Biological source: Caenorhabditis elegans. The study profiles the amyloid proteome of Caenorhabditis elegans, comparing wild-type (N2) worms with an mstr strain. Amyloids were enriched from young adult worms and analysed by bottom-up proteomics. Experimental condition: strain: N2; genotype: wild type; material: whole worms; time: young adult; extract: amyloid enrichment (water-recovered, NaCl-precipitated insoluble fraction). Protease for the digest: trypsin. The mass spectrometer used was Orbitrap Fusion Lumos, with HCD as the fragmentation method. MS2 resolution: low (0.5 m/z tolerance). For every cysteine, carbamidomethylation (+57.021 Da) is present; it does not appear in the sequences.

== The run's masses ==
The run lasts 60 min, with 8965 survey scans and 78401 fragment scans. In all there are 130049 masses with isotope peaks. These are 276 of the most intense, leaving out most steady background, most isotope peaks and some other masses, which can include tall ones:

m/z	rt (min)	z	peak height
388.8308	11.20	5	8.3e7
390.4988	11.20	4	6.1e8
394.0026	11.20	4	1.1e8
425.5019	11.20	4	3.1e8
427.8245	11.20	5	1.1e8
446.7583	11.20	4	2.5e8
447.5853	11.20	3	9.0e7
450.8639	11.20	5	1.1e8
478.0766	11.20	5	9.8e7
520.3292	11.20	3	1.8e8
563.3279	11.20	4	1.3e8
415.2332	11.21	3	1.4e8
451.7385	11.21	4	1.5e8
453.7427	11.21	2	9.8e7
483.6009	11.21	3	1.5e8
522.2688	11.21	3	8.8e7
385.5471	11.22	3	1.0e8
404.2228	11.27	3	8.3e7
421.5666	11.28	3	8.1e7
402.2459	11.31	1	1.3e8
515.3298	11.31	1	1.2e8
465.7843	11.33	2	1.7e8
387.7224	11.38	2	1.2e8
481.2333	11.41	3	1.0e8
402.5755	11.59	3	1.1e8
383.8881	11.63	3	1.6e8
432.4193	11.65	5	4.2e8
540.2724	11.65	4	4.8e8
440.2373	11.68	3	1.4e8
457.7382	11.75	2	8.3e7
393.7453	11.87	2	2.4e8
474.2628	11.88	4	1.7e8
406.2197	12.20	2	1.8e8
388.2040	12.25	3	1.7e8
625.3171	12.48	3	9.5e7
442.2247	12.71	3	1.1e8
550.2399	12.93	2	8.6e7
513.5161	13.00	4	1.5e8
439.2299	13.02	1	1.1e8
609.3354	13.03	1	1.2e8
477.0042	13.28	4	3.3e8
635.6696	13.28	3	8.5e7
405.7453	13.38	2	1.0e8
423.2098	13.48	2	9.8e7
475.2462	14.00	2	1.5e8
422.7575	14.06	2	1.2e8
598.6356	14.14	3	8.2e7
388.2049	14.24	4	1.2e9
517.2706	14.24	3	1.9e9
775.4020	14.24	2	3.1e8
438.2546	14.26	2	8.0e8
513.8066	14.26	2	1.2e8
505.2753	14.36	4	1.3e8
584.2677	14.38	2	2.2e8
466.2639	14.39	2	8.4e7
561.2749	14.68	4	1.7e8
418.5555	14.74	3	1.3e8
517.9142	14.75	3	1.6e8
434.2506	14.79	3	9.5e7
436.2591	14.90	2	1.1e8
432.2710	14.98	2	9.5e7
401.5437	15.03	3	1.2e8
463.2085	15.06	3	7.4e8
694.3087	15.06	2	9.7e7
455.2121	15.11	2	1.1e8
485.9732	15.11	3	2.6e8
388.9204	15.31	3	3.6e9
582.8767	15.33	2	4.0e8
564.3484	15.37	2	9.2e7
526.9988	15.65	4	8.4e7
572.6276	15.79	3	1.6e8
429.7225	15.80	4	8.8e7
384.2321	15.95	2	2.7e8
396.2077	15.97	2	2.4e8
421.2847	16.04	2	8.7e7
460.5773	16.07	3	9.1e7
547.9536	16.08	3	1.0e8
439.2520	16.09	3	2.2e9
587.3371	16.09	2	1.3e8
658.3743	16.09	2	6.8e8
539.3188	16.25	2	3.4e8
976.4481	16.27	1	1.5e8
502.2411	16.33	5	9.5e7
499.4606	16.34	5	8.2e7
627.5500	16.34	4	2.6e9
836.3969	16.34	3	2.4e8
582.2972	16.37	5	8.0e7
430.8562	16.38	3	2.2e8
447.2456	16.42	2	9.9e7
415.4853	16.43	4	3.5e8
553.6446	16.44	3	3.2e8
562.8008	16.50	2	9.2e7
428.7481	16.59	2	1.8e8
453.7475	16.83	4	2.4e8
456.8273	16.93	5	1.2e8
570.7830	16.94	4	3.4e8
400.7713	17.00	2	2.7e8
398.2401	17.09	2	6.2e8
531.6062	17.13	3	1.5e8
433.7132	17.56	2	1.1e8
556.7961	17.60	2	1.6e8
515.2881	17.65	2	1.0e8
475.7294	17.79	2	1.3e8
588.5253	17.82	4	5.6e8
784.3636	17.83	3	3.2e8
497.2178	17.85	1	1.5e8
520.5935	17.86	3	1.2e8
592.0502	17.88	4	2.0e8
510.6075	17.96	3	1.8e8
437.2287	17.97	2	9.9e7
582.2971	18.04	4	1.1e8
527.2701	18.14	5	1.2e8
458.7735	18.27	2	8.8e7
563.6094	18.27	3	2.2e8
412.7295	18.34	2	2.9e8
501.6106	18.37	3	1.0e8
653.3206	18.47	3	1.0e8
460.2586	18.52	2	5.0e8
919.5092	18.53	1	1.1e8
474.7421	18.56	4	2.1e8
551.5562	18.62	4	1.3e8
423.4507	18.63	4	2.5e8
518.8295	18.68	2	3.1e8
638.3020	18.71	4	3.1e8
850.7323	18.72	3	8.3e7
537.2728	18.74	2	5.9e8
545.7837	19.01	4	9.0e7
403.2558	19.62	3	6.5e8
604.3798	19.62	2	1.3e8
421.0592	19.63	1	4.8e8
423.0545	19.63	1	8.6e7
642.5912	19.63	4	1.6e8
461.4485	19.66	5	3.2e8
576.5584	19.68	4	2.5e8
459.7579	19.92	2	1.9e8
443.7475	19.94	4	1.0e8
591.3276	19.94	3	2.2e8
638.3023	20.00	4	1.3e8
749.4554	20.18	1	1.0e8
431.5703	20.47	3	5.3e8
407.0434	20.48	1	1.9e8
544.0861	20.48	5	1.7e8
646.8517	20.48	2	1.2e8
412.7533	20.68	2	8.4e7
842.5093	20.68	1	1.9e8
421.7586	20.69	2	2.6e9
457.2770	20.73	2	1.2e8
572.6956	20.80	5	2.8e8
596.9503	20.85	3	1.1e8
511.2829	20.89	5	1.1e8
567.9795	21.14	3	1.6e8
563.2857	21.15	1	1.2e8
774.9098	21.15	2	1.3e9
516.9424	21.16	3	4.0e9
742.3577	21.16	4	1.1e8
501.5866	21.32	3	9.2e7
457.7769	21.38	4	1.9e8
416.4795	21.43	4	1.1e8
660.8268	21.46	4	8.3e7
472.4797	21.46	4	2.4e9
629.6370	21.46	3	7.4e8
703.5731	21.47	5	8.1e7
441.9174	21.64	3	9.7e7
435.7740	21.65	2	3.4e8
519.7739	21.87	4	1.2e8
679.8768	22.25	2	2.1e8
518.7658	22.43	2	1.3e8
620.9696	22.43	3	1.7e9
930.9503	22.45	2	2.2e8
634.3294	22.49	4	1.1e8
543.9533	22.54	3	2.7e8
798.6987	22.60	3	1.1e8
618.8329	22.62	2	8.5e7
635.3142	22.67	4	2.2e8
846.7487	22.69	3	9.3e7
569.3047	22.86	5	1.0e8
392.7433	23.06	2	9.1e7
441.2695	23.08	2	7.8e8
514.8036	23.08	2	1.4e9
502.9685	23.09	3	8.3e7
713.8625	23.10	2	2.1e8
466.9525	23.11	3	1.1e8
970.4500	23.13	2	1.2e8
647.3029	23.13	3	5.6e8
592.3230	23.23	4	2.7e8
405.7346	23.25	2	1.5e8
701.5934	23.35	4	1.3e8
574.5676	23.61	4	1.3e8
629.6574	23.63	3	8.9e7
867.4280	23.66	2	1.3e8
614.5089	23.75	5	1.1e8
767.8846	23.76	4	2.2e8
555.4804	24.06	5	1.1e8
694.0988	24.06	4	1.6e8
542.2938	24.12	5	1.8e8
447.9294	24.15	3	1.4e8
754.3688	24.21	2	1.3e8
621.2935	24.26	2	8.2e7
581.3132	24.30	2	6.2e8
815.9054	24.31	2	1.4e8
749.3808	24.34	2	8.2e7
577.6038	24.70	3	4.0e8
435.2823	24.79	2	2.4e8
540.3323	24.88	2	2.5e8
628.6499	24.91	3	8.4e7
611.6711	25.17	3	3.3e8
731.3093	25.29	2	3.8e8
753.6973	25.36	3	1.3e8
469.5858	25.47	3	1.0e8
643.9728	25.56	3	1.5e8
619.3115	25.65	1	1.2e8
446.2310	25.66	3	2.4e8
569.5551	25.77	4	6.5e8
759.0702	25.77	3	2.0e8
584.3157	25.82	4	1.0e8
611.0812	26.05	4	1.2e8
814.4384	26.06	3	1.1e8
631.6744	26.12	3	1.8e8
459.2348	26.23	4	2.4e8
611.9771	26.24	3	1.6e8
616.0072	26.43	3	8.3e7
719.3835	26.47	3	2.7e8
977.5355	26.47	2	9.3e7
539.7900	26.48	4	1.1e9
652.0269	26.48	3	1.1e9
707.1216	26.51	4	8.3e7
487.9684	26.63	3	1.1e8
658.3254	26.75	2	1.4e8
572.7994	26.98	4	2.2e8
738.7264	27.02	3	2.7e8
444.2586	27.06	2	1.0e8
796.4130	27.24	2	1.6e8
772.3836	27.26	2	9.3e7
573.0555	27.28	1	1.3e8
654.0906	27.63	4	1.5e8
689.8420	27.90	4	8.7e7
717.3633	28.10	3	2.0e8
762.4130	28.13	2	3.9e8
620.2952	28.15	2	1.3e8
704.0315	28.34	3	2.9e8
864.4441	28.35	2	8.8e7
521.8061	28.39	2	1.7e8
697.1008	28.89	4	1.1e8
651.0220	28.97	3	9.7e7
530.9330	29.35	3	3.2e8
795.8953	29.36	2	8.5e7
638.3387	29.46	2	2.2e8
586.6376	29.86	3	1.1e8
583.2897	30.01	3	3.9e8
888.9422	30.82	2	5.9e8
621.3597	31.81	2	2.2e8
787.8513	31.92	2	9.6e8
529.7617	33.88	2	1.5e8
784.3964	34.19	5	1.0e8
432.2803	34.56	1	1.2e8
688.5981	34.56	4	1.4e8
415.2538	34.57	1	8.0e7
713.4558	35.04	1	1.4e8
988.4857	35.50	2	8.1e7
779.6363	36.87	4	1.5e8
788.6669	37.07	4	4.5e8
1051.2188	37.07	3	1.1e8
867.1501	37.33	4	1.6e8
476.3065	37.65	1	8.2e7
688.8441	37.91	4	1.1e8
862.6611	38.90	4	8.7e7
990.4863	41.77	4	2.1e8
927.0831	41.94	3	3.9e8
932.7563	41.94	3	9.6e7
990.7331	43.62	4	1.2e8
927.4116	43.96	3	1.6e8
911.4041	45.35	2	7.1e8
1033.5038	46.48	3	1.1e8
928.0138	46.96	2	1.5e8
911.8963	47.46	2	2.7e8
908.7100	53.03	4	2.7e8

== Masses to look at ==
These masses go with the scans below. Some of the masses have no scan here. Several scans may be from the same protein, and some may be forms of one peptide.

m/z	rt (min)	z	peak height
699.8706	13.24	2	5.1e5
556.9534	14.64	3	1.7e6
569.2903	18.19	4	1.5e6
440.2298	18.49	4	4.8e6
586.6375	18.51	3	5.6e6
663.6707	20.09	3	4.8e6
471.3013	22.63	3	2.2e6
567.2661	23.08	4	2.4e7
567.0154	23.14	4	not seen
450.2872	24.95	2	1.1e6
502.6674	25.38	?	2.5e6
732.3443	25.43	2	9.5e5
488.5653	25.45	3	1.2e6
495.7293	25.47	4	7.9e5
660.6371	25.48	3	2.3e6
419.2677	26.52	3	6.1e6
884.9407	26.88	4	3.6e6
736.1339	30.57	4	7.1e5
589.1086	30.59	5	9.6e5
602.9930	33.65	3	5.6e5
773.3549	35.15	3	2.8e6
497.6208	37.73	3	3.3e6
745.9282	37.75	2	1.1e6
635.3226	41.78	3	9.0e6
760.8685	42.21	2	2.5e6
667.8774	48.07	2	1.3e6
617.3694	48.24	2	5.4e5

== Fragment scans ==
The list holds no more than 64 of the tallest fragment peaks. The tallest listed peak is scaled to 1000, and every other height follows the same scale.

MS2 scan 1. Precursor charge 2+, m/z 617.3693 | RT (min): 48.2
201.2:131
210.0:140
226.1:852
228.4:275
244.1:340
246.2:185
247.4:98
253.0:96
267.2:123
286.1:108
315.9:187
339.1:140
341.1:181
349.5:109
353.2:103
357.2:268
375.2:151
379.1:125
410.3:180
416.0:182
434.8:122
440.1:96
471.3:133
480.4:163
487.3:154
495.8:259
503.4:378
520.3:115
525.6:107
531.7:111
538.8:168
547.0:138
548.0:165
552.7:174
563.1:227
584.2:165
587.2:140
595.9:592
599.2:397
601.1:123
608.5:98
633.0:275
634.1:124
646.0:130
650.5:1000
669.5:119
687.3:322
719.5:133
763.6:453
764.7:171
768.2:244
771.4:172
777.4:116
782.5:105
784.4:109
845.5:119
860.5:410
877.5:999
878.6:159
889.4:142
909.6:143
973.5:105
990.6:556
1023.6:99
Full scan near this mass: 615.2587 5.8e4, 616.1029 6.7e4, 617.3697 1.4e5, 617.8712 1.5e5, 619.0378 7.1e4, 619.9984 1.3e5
Top candidate: ENPVIPLPRAK
Estimated confidence: 55%
Runners-up: something unlisted, 45%
Ion assignments:
471.3: y(4)
584.2: y(5)
990.6: y(9)
495.8: y(9)^2
244.1: b(2)
341.1: b(3)
440.1: b(4)
763.6: b(7)
860.5: b(8)
357.2: y(3)-17
226.1: b(2)-18
608.5: precursor-18^2
764.7: b(7) 13C

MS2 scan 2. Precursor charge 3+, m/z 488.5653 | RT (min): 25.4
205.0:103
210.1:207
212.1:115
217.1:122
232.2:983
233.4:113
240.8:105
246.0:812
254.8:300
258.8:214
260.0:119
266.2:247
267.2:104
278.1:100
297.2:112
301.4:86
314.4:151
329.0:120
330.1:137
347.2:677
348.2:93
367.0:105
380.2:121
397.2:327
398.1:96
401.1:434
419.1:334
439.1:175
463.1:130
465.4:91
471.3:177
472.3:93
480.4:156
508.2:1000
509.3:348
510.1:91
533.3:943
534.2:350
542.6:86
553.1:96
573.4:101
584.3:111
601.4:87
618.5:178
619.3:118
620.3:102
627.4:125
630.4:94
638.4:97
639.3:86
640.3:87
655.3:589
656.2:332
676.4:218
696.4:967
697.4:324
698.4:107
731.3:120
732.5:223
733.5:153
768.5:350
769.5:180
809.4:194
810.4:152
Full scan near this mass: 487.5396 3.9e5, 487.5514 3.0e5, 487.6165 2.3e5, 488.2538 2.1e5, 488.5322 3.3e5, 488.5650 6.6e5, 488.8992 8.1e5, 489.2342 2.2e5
Top candidate: HQNQFLYWN(+0.98)GR
Estimated confidence: 99%
Ion assignments:
232.2: y(2)
347.2: y(3)
533.3: y(4)
696.4: y(5)
809.4: y(6)
266.2: b(2)
380.2: b(3)
508.2: b(4)
254.8: b(4)^2
655.3: b(5)
768.5: b(6)
509.3: b(4) 13C
534.2: y(4) 13C
656.2: b(5) 13C
697.4: y(5) 13C
769.5: b(6) 13C

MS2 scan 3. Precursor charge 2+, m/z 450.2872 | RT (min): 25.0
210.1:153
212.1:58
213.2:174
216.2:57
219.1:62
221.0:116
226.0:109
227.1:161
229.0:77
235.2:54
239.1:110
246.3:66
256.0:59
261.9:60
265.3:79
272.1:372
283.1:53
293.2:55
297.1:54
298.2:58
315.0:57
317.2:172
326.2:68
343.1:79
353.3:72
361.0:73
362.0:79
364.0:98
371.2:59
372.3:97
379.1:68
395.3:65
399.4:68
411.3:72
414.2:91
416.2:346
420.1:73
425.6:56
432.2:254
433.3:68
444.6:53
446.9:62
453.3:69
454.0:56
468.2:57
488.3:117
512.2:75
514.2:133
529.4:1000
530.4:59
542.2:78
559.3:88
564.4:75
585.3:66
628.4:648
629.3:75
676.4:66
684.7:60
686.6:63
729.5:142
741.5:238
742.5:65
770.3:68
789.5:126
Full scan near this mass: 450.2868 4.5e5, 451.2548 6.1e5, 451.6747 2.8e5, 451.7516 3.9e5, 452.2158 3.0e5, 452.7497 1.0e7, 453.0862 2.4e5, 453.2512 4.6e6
Top candidate: SALVLVAAR
Estimated confidence: 95%
Ion assignments:
246.3: y(2)
317.2: y(3)
416.2: y(4)
529.4: y(5)
628.4: y(6)
741.5: y(7)
272.1: b(3)
371.2: b(4)
353.3: b(4)-18
530.4: y(5) 13C
629.3: y(6) 13C
742.5: y(7) 13C

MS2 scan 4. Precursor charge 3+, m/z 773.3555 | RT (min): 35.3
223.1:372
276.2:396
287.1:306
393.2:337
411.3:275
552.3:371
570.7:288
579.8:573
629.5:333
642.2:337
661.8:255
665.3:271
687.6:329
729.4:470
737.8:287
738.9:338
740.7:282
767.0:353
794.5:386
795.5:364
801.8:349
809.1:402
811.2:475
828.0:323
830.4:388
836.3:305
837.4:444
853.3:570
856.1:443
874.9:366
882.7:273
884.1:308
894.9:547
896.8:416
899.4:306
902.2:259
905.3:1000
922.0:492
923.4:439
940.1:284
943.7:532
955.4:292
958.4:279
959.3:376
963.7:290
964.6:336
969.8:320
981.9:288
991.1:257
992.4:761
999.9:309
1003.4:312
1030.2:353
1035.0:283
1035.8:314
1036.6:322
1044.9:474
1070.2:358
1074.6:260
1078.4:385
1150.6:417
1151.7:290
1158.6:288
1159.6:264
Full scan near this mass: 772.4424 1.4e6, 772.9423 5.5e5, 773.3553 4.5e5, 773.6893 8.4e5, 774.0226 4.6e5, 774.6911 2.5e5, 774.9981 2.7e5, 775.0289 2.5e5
Top candidate: YSCVCKCPLNLEELFEKE
Estimated confidence: 99%
Ion assignments:
276.2: y(2)
552.3: y(4)
665.3: y(5)
794.5: y(6)
923.4: y(7)
1036.6: y(8)
1150.6: y(9)
905.3: y(14)^2
1035.0: y(16)^2
1078.4: y(17)^2
411.3: b(3)
958.4: b(7)
884.1: b(14)^2
393.2: b(3)-18
223.1: a(2)
1151.7: y(9) 13C

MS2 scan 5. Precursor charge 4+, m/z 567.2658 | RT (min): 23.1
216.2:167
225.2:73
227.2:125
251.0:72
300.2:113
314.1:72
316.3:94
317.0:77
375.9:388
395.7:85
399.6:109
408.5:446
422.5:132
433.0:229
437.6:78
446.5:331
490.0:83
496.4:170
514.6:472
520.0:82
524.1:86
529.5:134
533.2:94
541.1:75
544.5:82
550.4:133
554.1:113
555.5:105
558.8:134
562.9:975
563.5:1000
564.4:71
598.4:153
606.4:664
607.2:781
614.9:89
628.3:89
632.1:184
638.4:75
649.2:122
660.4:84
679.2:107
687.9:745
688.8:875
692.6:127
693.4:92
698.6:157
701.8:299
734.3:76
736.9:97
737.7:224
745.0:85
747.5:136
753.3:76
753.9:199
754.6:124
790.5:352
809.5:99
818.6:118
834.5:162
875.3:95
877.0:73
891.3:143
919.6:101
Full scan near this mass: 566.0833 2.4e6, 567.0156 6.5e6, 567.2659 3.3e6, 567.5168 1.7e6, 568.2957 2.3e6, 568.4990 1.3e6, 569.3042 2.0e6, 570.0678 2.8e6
Top candidate: HSKYDEMYSPYLGSFRER at M+1
Estimated confidence: 99%
Ion assignments:
607.2: y(4)
433.0: y(7)^2
514.6: y(8)^2
606.4: y(10)^2
687.9: y(11)^2
753.3: y(12)^2
875.3: y(14)^2
638.4: y(15)^3
225.2: b(2)
316.3: b(5)^2
891.3: b(7)
446.5: b(7)^2
701.8: b(11)^2
734.3: y(6)-17

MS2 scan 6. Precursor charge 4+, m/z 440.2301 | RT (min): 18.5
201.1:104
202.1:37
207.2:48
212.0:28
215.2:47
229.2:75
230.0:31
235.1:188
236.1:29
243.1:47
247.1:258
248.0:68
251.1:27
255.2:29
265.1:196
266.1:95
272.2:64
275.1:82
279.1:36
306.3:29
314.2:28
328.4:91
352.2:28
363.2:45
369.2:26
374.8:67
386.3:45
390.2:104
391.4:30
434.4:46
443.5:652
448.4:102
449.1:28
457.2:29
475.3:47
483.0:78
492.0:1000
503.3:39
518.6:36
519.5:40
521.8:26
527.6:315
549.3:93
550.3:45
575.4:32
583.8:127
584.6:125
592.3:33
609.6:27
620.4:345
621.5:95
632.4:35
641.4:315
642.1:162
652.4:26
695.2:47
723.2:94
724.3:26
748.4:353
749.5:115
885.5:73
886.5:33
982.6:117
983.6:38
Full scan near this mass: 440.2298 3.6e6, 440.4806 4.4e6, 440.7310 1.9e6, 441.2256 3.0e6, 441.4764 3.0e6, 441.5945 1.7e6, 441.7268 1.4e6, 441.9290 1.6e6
Top candidate: AIEYDLAPHKAYNPR
Estimated confidence: 99%
Ion assignments:
272.2: y(2)
386.3: y(3)
549.3: y(4)
275.1: y(4)^2
620.4: y(5)
748.4: y(6)
885.5: y(7)
443.5: y(7)^2
982.6: y(8)
492.0: y(8)^2
328.4: y(8)^3
527.6: y(9)^2
583.8: y(10)^2
641.4: y(11)^2
723.2: y(12)^2
314.2: b(3)
592.3: b(5)
255.2: y(2)-17
369.2: y(3)-17
550.3: y(4) 13C
621.5: y(5) 13C
749.5: y(6) 13C
886.5: y(7) 13C
983.6: y(8) 13C

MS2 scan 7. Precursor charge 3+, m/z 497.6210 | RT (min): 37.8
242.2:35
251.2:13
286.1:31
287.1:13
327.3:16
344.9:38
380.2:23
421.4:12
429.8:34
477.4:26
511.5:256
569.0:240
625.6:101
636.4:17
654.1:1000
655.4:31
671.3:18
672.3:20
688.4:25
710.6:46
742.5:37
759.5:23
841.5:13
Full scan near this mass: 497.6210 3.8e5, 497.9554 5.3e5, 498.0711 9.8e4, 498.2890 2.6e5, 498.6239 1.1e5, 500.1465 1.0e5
Top candidate: ALGLDYVAPFLRR
Estimated confidence: 99%
Ion assignments:
688.4: y(5)
344.9: y(5)^2
759.5: y(6)
380.2: y(6)^2
429.8: y(7)^2
511.5: y(8)^2
569.0: y(9)^2
625.6: y(10)^2
654.1: y(11)^2
710.6: y(12)^2
242.2: b(3)
742.5: y(6)-17

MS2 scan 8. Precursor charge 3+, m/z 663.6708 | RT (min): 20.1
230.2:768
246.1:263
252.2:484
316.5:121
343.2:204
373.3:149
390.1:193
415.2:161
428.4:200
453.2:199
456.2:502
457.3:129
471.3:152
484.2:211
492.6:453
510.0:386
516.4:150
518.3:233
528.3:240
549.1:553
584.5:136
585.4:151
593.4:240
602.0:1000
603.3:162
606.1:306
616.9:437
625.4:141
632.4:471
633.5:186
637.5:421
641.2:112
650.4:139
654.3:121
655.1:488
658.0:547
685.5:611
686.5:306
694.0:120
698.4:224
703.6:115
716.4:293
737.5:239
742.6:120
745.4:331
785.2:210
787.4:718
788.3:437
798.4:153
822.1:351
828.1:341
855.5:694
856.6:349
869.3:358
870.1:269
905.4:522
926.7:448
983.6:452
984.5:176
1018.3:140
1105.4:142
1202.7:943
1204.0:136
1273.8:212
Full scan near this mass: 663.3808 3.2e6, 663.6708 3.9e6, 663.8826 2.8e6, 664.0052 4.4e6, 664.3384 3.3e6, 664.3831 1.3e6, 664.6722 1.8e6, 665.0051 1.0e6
Top candidate: HNYTSIAPSLCINKTNR
Estimated confidence: 99%
Ion assignments:
390.1: y(3)
518.3: y(4)
632.4: y(5)
745.4: y(6)
905.4: y(7)
453.2: y(7)^2
510.0: y(8)^2
1202.7: y(10)
602.0: y(10)^2
1273.8: y(11)
637.5: y(11)^2
694.0: y(12)^2
737.5: y(13)^2
869.3: y(15)^2
926.7: y(16)^2
252.2: b(2)
415.2: b(3)
516.4: b(4)
716.4: b(6)
787.4: b(7)
698.4: b(6)-18
658.0: precursor-18^3
633.5: y(5) 13C
788.3: b(7) 13C

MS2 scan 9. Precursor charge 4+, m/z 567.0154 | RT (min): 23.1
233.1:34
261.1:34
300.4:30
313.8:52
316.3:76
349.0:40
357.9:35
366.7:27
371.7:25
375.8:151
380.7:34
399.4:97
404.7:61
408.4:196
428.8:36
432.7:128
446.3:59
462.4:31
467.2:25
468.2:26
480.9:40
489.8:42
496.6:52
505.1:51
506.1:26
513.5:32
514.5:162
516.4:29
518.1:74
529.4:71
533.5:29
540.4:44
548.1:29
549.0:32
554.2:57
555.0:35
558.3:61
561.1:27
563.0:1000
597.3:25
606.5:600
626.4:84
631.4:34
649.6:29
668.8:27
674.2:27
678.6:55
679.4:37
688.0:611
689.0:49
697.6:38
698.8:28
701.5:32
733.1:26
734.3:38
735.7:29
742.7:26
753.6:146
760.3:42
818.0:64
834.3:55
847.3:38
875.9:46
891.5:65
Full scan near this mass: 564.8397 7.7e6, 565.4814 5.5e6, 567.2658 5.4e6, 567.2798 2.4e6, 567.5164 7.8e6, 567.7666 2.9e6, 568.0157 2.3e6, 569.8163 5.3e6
Top candidate: HSKYDEMYSPYLGSFRER
Estimated confidence: 99%
Ion assignments:
432.7: y(7)^2
514.5: y(8)^2
606.5: y(10)^2
688.0: y(11)^2
753.6: y(12)^2
631.4: b(5)
760.3: b(6)
891.5: b(7)

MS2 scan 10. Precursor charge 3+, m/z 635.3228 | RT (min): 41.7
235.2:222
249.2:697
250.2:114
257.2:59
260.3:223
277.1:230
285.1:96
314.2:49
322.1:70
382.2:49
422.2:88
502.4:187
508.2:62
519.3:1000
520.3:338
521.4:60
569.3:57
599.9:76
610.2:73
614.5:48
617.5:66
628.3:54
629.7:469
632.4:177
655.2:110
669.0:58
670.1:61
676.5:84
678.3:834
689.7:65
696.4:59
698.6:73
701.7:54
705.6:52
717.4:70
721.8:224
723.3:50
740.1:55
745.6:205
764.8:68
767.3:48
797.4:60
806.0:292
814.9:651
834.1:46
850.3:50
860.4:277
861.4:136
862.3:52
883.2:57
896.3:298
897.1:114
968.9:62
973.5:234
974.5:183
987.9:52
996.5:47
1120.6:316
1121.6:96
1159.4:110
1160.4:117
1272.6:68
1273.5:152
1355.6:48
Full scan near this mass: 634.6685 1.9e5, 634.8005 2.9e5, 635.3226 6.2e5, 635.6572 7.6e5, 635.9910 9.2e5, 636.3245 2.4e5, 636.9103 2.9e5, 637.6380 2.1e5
Top candidate: IYWSPHFIDLLPSCR
Estimated confidence: 99%
Ion assignments:
422.2: y(3)
519.3: y(4)
260.3: y(4)^2
632.4: y(5)
745.6: y(6)
860.4: y(7)
973.5: y(8)
1120.6: y(9)
678.3: y(11)^2
721.8: y(12)^2
814.9: y(13)^2
896.3: y(14)^2
277.1: b(2)
1159.4: b(9)
1272.6: b(10)
502.4: y(4)-17
669.0: y(11)-18^2
249.2: a(2)
520.3: y(4) 13C
861.4: y(7) 13C
974.5: y(8) 13C
1121.6: y(9) 13C

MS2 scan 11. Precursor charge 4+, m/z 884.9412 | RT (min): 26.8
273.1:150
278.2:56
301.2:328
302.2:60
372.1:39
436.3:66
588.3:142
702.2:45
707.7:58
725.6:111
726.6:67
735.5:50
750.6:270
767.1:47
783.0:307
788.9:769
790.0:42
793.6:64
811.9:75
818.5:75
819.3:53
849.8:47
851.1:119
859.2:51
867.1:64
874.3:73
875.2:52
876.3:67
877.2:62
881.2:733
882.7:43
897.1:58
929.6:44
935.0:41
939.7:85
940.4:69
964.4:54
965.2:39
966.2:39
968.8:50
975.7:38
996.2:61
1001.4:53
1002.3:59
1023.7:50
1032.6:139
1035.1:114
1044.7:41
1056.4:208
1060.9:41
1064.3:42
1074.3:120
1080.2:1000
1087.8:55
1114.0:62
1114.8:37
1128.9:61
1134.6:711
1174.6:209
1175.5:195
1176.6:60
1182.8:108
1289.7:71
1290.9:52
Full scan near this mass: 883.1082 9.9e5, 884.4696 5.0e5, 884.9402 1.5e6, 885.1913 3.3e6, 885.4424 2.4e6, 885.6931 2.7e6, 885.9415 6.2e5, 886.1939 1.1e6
Top candidate: no reliable match

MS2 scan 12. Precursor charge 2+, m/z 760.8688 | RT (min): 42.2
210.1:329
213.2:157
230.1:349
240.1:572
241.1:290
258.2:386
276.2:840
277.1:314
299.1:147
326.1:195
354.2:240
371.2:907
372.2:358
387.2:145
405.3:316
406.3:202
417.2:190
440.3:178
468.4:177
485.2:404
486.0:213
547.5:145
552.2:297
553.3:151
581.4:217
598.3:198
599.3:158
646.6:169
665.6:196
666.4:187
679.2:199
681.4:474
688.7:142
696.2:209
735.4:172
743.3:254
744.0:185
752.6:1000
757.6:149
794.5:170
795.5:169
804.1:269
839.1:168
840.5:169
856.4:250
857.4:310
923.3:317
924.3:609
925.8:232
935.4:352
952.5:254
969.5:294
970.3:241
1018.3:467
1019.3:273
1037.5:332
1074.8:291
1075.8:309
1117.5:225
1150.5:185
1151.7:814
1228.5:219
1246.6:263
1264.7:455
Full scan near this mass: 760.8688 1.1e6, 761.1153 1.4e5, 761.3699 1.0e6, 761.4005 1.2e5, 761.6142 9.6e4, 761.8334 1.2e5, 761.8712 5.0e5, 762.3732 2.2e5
Relative to scan 4, this peptide measures about 797.32 Da lighter. Shared peaks include scan 4's y(2), y(4), y(6), y(7) and y(9).
Top candidate: CPLNLEELFEKE
Estimated confidence: 99%
Ion assignments:
276.2: y(2)
405.3: y(3)
552.2: y(4)
794.5: y(6)
923.3: y(7)
1150.5: y(9)
258.2: b(2)
371.2: b(3)
485.2: b(4)
598.3: b(5)
856.4: b(7)
969.5: b(8)
387.2: y(3)-18
1246.6: y(10)-17
240.1: b(2)-18
581.4: b(5)-17
952.5: b(8)-17
1228.5: b(10)-17
230.1: a(2)

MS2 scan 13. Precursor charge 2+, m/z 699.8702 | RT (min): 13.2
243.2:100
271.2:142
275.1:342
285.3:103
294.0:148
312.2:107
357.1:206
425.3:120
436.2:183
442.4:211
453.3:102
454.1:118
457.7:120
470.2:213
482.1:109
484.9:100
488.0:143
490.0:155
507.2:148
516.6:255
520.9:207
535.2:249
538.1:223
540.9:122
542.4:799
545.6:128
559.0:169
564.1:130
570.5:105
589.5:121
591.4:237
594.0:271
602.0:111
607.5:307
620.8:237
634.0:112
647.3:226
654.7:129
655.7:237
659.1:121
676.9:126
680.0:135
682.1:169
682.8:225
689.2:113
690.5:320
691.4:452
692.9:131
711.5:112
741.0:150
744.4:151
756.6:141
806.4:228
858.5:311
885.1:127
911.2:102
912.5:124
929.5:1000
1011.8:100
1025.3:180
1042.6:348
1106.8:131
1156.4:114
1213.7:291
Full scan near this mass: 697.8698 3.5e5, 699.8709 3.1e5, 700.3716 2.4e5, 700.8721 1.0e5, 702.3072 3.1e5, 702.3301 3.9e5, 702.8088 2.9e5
Top candidate: NAGNLANSDPAVKK
Estimated confidence: 99%
Ion assignments:
275.1: y(2)
542.4: y(5)
744.4: y(7)
858.5: y(8)
929.5: y(9)
1042.6: y(10)
1213.7: y(12)
607.5: y(12)^2
243.2: b(3)
357.1: b(4)
470.2: b(5)
690.5: precursor-18^2

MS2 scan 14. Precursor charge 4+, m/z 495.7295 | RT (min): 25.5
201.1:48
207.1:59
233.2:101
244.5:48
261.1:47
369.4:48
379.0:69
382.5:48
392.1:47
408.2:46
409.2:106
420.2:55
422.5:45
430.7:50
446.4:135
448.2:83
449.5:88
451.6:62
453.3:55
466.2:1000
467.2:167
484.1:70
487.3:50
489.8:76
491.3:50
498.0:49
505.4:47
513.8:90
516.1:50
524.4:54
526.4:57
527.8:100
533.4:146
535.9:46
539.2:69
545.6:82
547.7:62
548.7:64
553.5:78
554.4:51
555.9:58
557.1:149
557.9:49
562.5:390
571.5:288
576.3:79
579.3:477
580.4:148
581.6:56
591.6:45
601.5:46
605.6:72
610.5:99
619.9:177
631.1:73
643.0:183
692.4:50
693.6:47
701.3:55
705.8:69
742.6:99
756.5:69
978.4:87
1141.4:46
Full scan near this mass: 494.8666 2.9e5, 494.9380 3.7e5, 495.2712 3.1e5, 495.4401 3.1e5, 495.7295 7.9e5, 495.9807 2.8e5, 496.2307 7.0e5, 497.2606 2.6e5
Top candidate: HSKYDEMYSPYLGSFR
Estimated confidence: 99%
Ion assignments:
409.2: y(3)
466.2: y(4)
579.3: y(5)
742.6: y(6)
545.6: y(9)^2
446.4: b(7)^2
527.8: b(8)^2
1141.4: b(9)
571.5: b(9)^2
619.9: b(10)^2
701.3: b(11)^2
448.2: y(4)-18
207.1: b(2)-18
562.5: b(9)-18^2
467.2: y(4) 13C
580.4: y(5) 13C

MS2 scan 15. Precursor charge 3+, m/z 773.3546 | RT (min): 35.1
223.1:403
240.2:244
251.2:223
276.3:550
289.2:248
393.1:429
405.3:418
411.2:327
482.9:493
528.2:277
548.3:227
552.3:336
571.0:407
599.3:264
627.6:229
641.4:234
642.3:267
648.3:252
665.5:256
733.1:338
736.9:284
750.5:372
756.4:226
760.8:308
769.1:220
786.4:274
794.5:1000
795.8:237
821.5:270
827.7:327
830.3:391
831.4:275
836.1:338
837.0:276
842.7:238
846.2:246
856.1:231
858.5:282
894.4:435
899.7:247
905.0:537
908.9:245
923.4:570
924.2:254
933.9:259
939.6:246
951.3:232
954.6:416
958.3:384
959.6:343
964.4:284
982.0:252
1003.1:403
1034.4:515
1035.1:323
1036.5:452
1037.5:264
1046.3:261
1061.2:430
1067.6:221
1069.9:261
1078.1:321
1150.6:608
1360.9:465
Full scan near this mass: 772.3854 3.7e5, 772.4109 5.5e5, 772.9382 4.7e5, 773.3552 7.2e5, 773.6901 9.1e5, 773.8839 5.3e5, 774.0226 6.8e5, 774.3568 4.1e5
Same precursor as scan 4 and at about the same time. The peaks in common include that scan's y(4), y(5), y(6), y(7), y(8), y(9), y(14)^2 and y(17)^2.
Top candidate: YSCVCKCPLNLEELFEKE
Estimated confidence: 99%
Ion assignments:
276.3: y(2)
405.3: y(3)
552.3: y(4)
665.5: y(5)
794.5: y(6)
923.4: y(7)
1036.5: y(8)
1150.6: y(9)
1360.9: y(11)
760.8: y(12)^2
905.0: y(14)^2
954.6: y(15)^2
1034.4: y(16)^2
1078.1: y(17)^2
251.2: b(2)
411.2: b(3)
958.3: b(7)
528.2: b(8)^2
827.7: b(13)^2
223.1: a(2)
924.2: y(7) 13C

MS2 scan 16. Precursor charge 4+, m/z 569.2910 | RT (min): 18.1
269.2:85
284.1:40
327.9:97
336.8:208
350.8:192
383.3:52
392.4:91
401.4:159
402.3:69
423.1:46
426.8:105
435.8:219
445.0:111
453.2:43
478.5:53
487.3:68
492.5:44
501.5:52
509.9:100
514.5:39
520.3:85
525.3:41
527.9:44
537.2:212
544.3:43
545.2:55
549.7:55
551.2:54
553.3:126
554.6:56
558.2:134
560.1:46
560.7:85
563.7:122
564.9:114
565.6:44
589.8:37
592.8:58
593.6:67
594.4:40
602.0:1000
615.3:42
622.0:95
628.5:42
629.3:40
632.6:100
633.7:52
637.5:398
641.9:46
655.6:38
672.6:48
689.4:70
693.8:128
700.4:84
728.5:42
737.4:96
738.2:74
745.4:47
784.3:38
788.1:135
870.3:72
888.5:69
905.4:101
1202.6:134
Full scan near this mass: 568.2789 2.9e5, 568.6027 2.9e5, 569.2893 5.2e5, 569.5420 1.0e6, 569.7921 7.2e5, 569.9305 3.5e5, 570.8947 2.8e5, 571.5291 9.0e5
Relative to scan 8, this peptide measures about 285.14 Da heavier. Shared peaks include scan 8's y(7), y(7)^2, y(8)^2, y(10), y(10)^2, y(11)^2, y(12)^2 and y(13)^2. Moved by the same mass: that scan's b(2) to 537.2 (b(4) here), b(3) to 700.4 (b(5) here).
Top candidate: ERHNYTSIAPSLCINKTNR
Estimated confidence: 99%
Ion assignments:
745.4: y(6)
905.4: y(7)
453.2: y(7)^2
509.9: y(8)^2
553.3: y(9)^2
1202.6: y(10)
602.0: y(10)^2
637.5: y(11)^2
693.8: y(12)^2
737.4: y(13)^2
788.1: y(14)^2
423.1: b(3)
537.2: b(4)
700.4: b(5)
350.8: b(5)^2
401.4: b(6)^2
445.0: b(7)^2
615.3: y(5)-17
784.3: b(6)-17
269.2: b(2)-17 or b(4)^2

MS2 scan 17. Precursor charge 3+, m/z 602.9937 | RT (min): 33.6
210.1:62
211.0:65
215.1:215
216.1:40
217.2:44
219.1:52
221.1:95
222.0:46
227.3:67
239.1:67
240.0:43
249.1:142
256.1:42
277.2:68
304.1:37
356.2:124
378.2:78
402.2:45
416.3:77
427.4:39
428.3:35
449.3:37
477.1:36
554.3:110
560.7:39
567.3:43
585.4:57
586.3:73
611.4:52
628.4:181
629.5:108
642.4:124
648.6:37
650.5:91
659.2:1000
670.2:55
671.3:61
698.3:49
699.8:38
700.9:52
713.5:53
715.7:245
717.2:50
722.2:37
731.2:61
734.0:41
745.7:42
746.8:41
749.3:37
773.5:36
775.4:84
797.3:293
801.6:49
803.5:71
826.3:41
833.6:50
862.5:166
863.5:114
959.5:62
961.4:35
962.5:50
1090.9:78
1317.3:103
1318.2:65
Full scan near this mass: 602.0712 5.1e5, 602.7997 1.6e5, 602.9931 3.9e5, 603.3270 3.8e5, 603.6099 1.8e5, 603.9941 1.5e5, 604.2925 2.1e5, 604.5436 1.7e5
Top candidate: TLYLPEEVSFPDRLK
Estimated confidence: 99%
Ion assignments:
416.3: y(3)
628.4: y(5)
775.4: y(6)
862.5: y(7)
659.2: y(11)^2
715.7: y(12)^2
797.3: y(13)^2
215.1: b(2)
378.2: b(3)
611.4: y(5)-17
863.5: y(7) 13C

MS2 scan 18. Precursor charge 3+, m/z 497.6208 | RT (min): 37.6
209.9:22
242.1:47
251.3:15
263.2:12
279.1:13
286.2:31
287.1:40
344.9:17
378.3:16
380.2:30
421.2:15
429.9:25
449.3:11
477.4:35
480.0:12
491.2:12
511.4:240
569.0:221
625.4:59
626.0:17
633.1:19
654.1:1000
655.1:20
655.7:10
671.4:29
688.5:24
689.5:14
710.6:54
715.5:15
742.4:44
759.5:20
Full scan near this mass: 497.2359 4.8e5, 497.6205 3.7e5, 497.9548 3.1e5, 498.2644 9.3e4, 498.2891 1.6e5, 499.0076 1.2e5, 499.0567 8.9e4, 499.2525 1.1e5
The same precursor as scan 7 and at about the same time. Recurring here: scan 7's y(6), y(6)^2, y(7)^2, y(8)^2, y(9)^2, y(10)^2, y(11)^2 and y(12)^2.
Top candidate: ALGLDYVAPFLRR
Estimated confidence: 99%
Ion assignments:
688.5: y(5)
759.5: y(6)
380.2: y(6)^2
429.9: y(7)^2
511.4: y(8)^2
569.0: y(9)^2
625.4: y(10)^2
654.1: y(11)^2
710.6: y(12)^2
242.1: b(3)
671.4: y(5)-17
742.4: y(6)-17
689.5: y(5) 13C

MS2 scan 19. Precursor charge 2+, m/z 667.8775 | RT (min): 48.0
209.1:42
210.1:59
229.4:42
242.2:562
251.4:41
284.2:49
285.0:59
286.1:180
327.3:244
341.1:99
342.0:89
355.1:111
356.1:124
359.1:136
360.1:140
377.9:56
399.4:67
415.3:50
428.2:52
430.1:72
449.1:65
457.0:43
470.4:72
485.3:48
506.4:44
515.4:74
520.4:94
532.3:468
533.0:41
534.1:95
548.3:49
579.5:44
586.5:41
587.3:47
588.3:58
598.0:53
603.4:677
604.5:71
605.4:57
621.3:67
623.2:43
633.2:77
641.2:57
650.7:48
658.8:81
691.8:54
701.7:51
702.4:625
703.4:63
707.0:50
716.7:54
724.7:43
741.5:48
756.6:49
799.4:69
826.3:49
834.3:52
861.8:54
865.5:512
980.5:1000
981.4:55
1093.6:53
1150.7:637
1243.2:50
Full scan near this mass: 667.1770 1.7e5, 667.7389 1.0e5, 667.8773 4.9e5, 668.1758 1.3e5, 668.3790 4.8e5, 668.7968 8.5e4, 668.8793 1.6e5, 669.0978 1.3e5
Against scan 18, this peptide measures about 156.10 Da lighter. Recurring here: scan 18's b(3). Moved by the same mass: that scan's y(5) to 532.3 (y(4) here), y(6) to 603.4 (y(5) here).
Top candidate: ALGLDYVAPFLR
Estimated confidence: 99%
Ion assignments:
532.3: y(4)
603.4: y(5)
702.4: y(6)
865.5: y(7)
980.5: y(8)
1093.6: y(9)
1150.7: y(10)
242.2: b(3)
355.1: b(4)
470.4: b(5)
633.2: b(6)
515.4: y(4)-17
327.3: a(4)
658.8: precursor-18^2
604.5: y(5) 13C
703.4: y(6) 13C
981.4: y(8) 13C

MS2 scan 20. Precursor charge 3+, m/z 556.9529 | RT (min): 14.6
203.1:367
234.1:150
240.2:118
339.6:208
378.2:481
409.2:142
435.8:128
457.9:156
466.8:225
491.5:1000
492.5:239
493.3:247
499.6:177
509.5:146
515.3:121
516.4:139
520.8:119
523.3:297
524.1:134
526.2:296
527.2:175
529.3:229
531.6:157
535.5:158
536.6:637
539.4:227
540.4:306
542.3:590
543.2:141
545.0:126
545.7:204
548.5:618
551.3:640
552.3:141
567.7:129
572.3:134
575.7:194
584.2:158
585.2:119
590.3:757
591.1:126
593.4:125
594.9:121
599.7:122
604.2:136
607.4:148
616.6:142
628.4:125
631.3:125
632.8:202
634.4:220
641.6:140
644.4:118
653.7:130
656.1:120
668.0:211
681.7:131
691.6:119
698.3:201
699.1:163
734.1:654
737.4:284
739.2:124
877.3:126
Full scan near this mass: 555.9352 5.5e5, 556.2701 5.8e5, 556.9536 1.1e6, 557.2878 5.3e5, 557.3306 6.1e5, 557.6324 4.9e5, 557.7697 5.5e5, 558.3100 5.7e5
Top candidate: TTAKKDGDDFVISGSK
Estimated confidence: 99%
Ion assignments:
234.1: y(2)
378.2: y(4)
590.3: y(6)
737.4: y(7)
634.4: y(12)^2
698.3: y(13)^2
734.1: y(14)^2
203.1: b(2)
409.2: b(8)^2
466.8: b(9)^2
540.4: b(10)^2
572.3: y(6)-18
551.3: precursor-18^3
591.1: y(6) 13C

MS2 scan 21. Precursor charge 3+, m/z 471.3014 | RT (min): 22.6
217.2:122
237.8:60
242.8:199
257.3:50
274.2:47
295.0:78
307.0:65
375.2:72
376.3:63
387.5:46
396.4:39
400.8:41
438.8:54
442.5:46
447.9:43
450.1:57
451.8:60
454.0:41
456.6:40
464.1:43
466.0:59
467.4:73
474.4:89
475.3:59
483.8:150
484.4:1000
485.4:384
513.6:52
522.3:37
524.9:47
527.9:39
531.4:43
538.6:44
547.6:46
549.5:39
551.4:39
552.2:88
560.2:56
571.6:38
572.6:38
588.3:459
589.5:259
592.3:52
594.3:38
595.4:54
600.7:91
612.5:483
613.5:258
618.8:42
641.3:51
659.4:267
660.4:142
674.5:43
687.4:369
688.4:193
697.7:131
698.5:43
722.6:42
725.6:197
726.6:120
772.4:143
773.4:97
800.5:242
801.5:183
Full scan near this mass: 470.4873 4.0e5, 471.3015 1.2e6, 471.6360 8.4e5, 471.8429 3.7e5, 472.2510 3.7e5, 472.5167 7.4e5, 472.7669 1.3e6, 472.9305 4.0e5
Top candidate: RFAVNVIKPLVR
Estimated confidence: 99%
Ion assignments:
274.2: y(2)
484.4: y(4)
612.5: y(5)
725.6: y(6)
375.2: b(3)
474.4: b(4)
588.3: b(5)
687.4: b(6)
800.5: b(7)
400.8: b(7)^2
467.4: y(4)-17
242.8: y(4)^2 or y(6)^3
485.4: y(4) 13C
613.5: y(5) 13C
688.4: b(6) 13C
726.6: y(6) 13C

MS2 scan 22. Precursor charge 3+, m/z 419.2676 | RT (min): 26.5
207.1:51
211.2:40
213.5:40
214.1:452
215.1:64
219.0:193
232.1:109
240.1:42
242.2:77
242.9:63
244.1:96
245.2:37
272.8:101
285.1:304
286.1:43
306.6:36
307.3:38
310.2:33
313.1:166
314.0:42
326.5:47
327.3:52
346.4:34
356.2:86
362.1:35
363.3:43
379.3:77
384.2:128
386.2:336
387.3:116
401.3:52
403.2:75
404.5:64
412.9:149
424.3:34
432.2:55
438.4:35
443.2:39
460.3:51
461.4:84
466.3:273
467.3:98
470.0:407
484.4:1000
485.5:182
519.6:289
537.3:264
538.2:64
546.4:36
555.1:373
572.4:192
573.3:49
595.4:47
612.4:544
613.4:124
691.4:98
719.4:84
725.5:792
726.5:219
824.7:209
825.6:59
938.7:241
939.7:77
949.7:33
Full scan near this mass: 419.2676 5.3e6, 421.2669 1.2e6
Relative to scan 21, the neutral mass is about 156.10 Da lighter. Recurring here: scan 21's y(4), y(5) and y(6). Moved by the same mass: that scan's b(3) to 219.0 (b(2) here), b(5) to 432.2 (b(4) here).
Top candidate: FAVNVIKPLVR
Estimated confidence: 99%
Ion assignments:
484.4: y(4)
612.4: y(5)
306.6: y(5)^2
725.5: y(6)
363.3: y(6)^2
824.7: y(7)
412.9: y(7)^2
938.7: y(8)
470.0: y(8)^2
519.6: y(9)^2
555.1: y(10)^2
219.0: b(2)
432.2: b(4)
466.3: y(4)-18
467.3: y(4)-18 13C
485.5: y(4) 13C
613.4: y(5) 13C
726.5: y(6) 13C
825.6: y(7) 13C
939.7: y(8) 13C

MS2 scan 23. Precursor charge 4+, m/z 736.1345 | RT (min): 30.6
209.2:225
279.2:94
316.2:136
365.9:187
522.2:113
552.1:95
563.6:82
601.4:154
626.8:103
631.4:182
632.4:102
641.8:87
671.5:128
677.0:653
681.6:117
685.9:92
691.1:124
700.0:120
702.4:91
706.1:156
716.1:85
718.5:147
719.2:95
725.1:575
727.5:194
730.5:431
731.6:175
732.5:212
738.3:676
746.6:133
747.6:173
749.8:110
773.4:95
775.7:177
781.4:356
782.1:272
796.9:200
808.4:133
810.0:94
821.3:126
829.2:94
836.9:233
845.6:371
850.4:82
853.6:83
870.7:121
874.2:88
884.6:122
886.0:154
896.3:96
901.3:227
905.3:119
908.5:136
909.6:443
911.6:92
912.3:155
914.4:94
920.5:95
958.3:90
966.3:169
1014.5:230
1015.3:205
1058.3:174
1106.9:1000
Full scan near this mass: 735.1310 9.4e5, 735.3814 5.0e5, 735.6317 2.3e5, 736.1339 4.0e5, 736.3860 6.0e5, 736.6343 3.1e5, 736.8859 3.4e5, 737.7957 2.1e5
Top candidate: AHIDGHVPSPLQQLSEEESSIVGTVRR
Estimated confidence: 99%
Ion assignments:
725.1: y(13)^2
781.4: y(14)^2
845.6: y(15)^2
909.6: y(16)^2
966.3: y(17)^2
1014.5: y(18)^2
677.0: y(18)^3
1058.3: y(19)^2
1106.9: y(20)^2
738.3: y(20)^3
209.2: b(2)
631.4: b(6)
316.2: b(6)^2
730.5: b(7)
365.9: b(7)^2
914.4: b(9)
626.8: b(12)^2
691.1: b(13)^2
747.6: b(14)^2
731.6: b(7) 13C

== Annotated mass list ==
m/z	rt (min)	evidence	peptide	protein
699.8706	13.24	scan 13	NAGNLANSDPAVKK	atp-4
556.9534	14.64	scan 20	TTAKKDGDDFVISGSK	acdh-3
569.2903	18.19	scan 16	ERHNYTSIAPSLCINKTNR	Uncharacterized protein (Q9XU45)
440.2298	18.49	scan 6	AIEYDLAPHKAYNPR	Uncharacterized protein (Q9XU45)
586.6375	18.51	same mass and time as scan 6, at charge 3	AIEYDLAPHKAYNPR	Uncharacterized protein (Q9XU45)
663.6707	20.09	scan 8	HNYTSIAPSLCINKTNR	Uncharacterized protein (Q9XU45)
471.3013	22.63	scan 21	RFAVNVIKPLVR	acdh-3
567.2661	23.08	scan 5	HSKYDEMYSPYLGSFRER at M+1	Uncharacterized protein (Q9XU45)
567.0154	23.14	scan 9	HSKYDEMYSPYLGSFRER	Uncharacterized protein (Q9XU45)
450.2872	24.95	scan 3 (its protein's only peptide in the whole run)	SALVLVAAR	zig-1 (rests on one peptide)
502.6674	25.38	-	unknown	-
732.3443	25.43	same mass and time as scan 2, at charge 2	HQNQFLYWN(+0.98)GR	Uncharacterized protein (Q9XU45)
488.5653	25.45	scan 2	HQNQFLYWN(+0.98)GR	Uncharacterized protein (Q9XU45)
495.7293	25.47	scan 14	HSKYDEMYSPYLGSFR	Uncharacterized protein (Q9XU45)
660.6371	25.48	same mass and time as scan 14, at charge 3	HSKYDEMYSPYLGSFR	Uncharacterized protein (Q9XU45)
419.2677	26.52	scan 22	FAVNVIKPLVR	acdh-3
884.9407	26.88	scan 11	unknown	-
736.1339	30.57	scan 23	AHIDGHVPSPLQQLSEEESSIVGTVRR	acdh-3
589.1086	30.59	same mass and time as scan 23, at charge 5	AHIDGHVPSPLQQLSEEESSIVGTVRR	acdh-3
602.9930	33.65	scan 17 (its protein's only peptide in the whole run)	TLYLPEEVSFPDRLK	letm-1 (rests on one peptide)
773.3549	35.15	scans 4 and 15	YSCVCKCPLNLEELFEKE	Toxin (O45596)
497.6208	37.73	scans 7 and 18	ALGLDYVAPFLRR	Uncharacterized protein (Q9XU45)
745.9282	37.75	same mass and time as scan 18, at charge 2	ALGLDYVAPFLRR	Uncharacterized protein (Q9XU45)
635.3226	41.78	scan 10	IYWSPHFIDLLPSCR	Uncharacterized protein (Q9XU45)
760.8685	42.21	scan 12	CPLNLEELFEKE	Toxin (O45596)
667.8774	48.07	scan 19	ALGLDYVAPFLR	Uncharacterized protein (Q9XU45)
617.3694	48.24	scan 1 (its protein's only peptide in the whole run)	ENPVIPLPRAK (uncertain)	C16H3.3, if the peptide is right (rests on one peptide)

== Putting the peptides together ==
- Scans 2, 5, 6, 7, 8, 9, 10, 14, 16, 18 and 19: 9 peptides of Uncharacterized protein (B0379.1, Q9XU45). These scans cover residues 54-103, 151-174 and 188-202 of its 212 residues.
- Scans 4, 12 and 15: 2 peptides of Toxin (CELE_F57C2.4, O45596). These scans cover residues 71-88 of its 88 residues.
- Scans 20, 21, 22 and 23: 4 peptides of Short/branched chain specific acyl-CoA dehydrogenase, mitochondrial (acdh-3, O44549). These scans cover residues 27-64 and 173-188 of its 419 residues.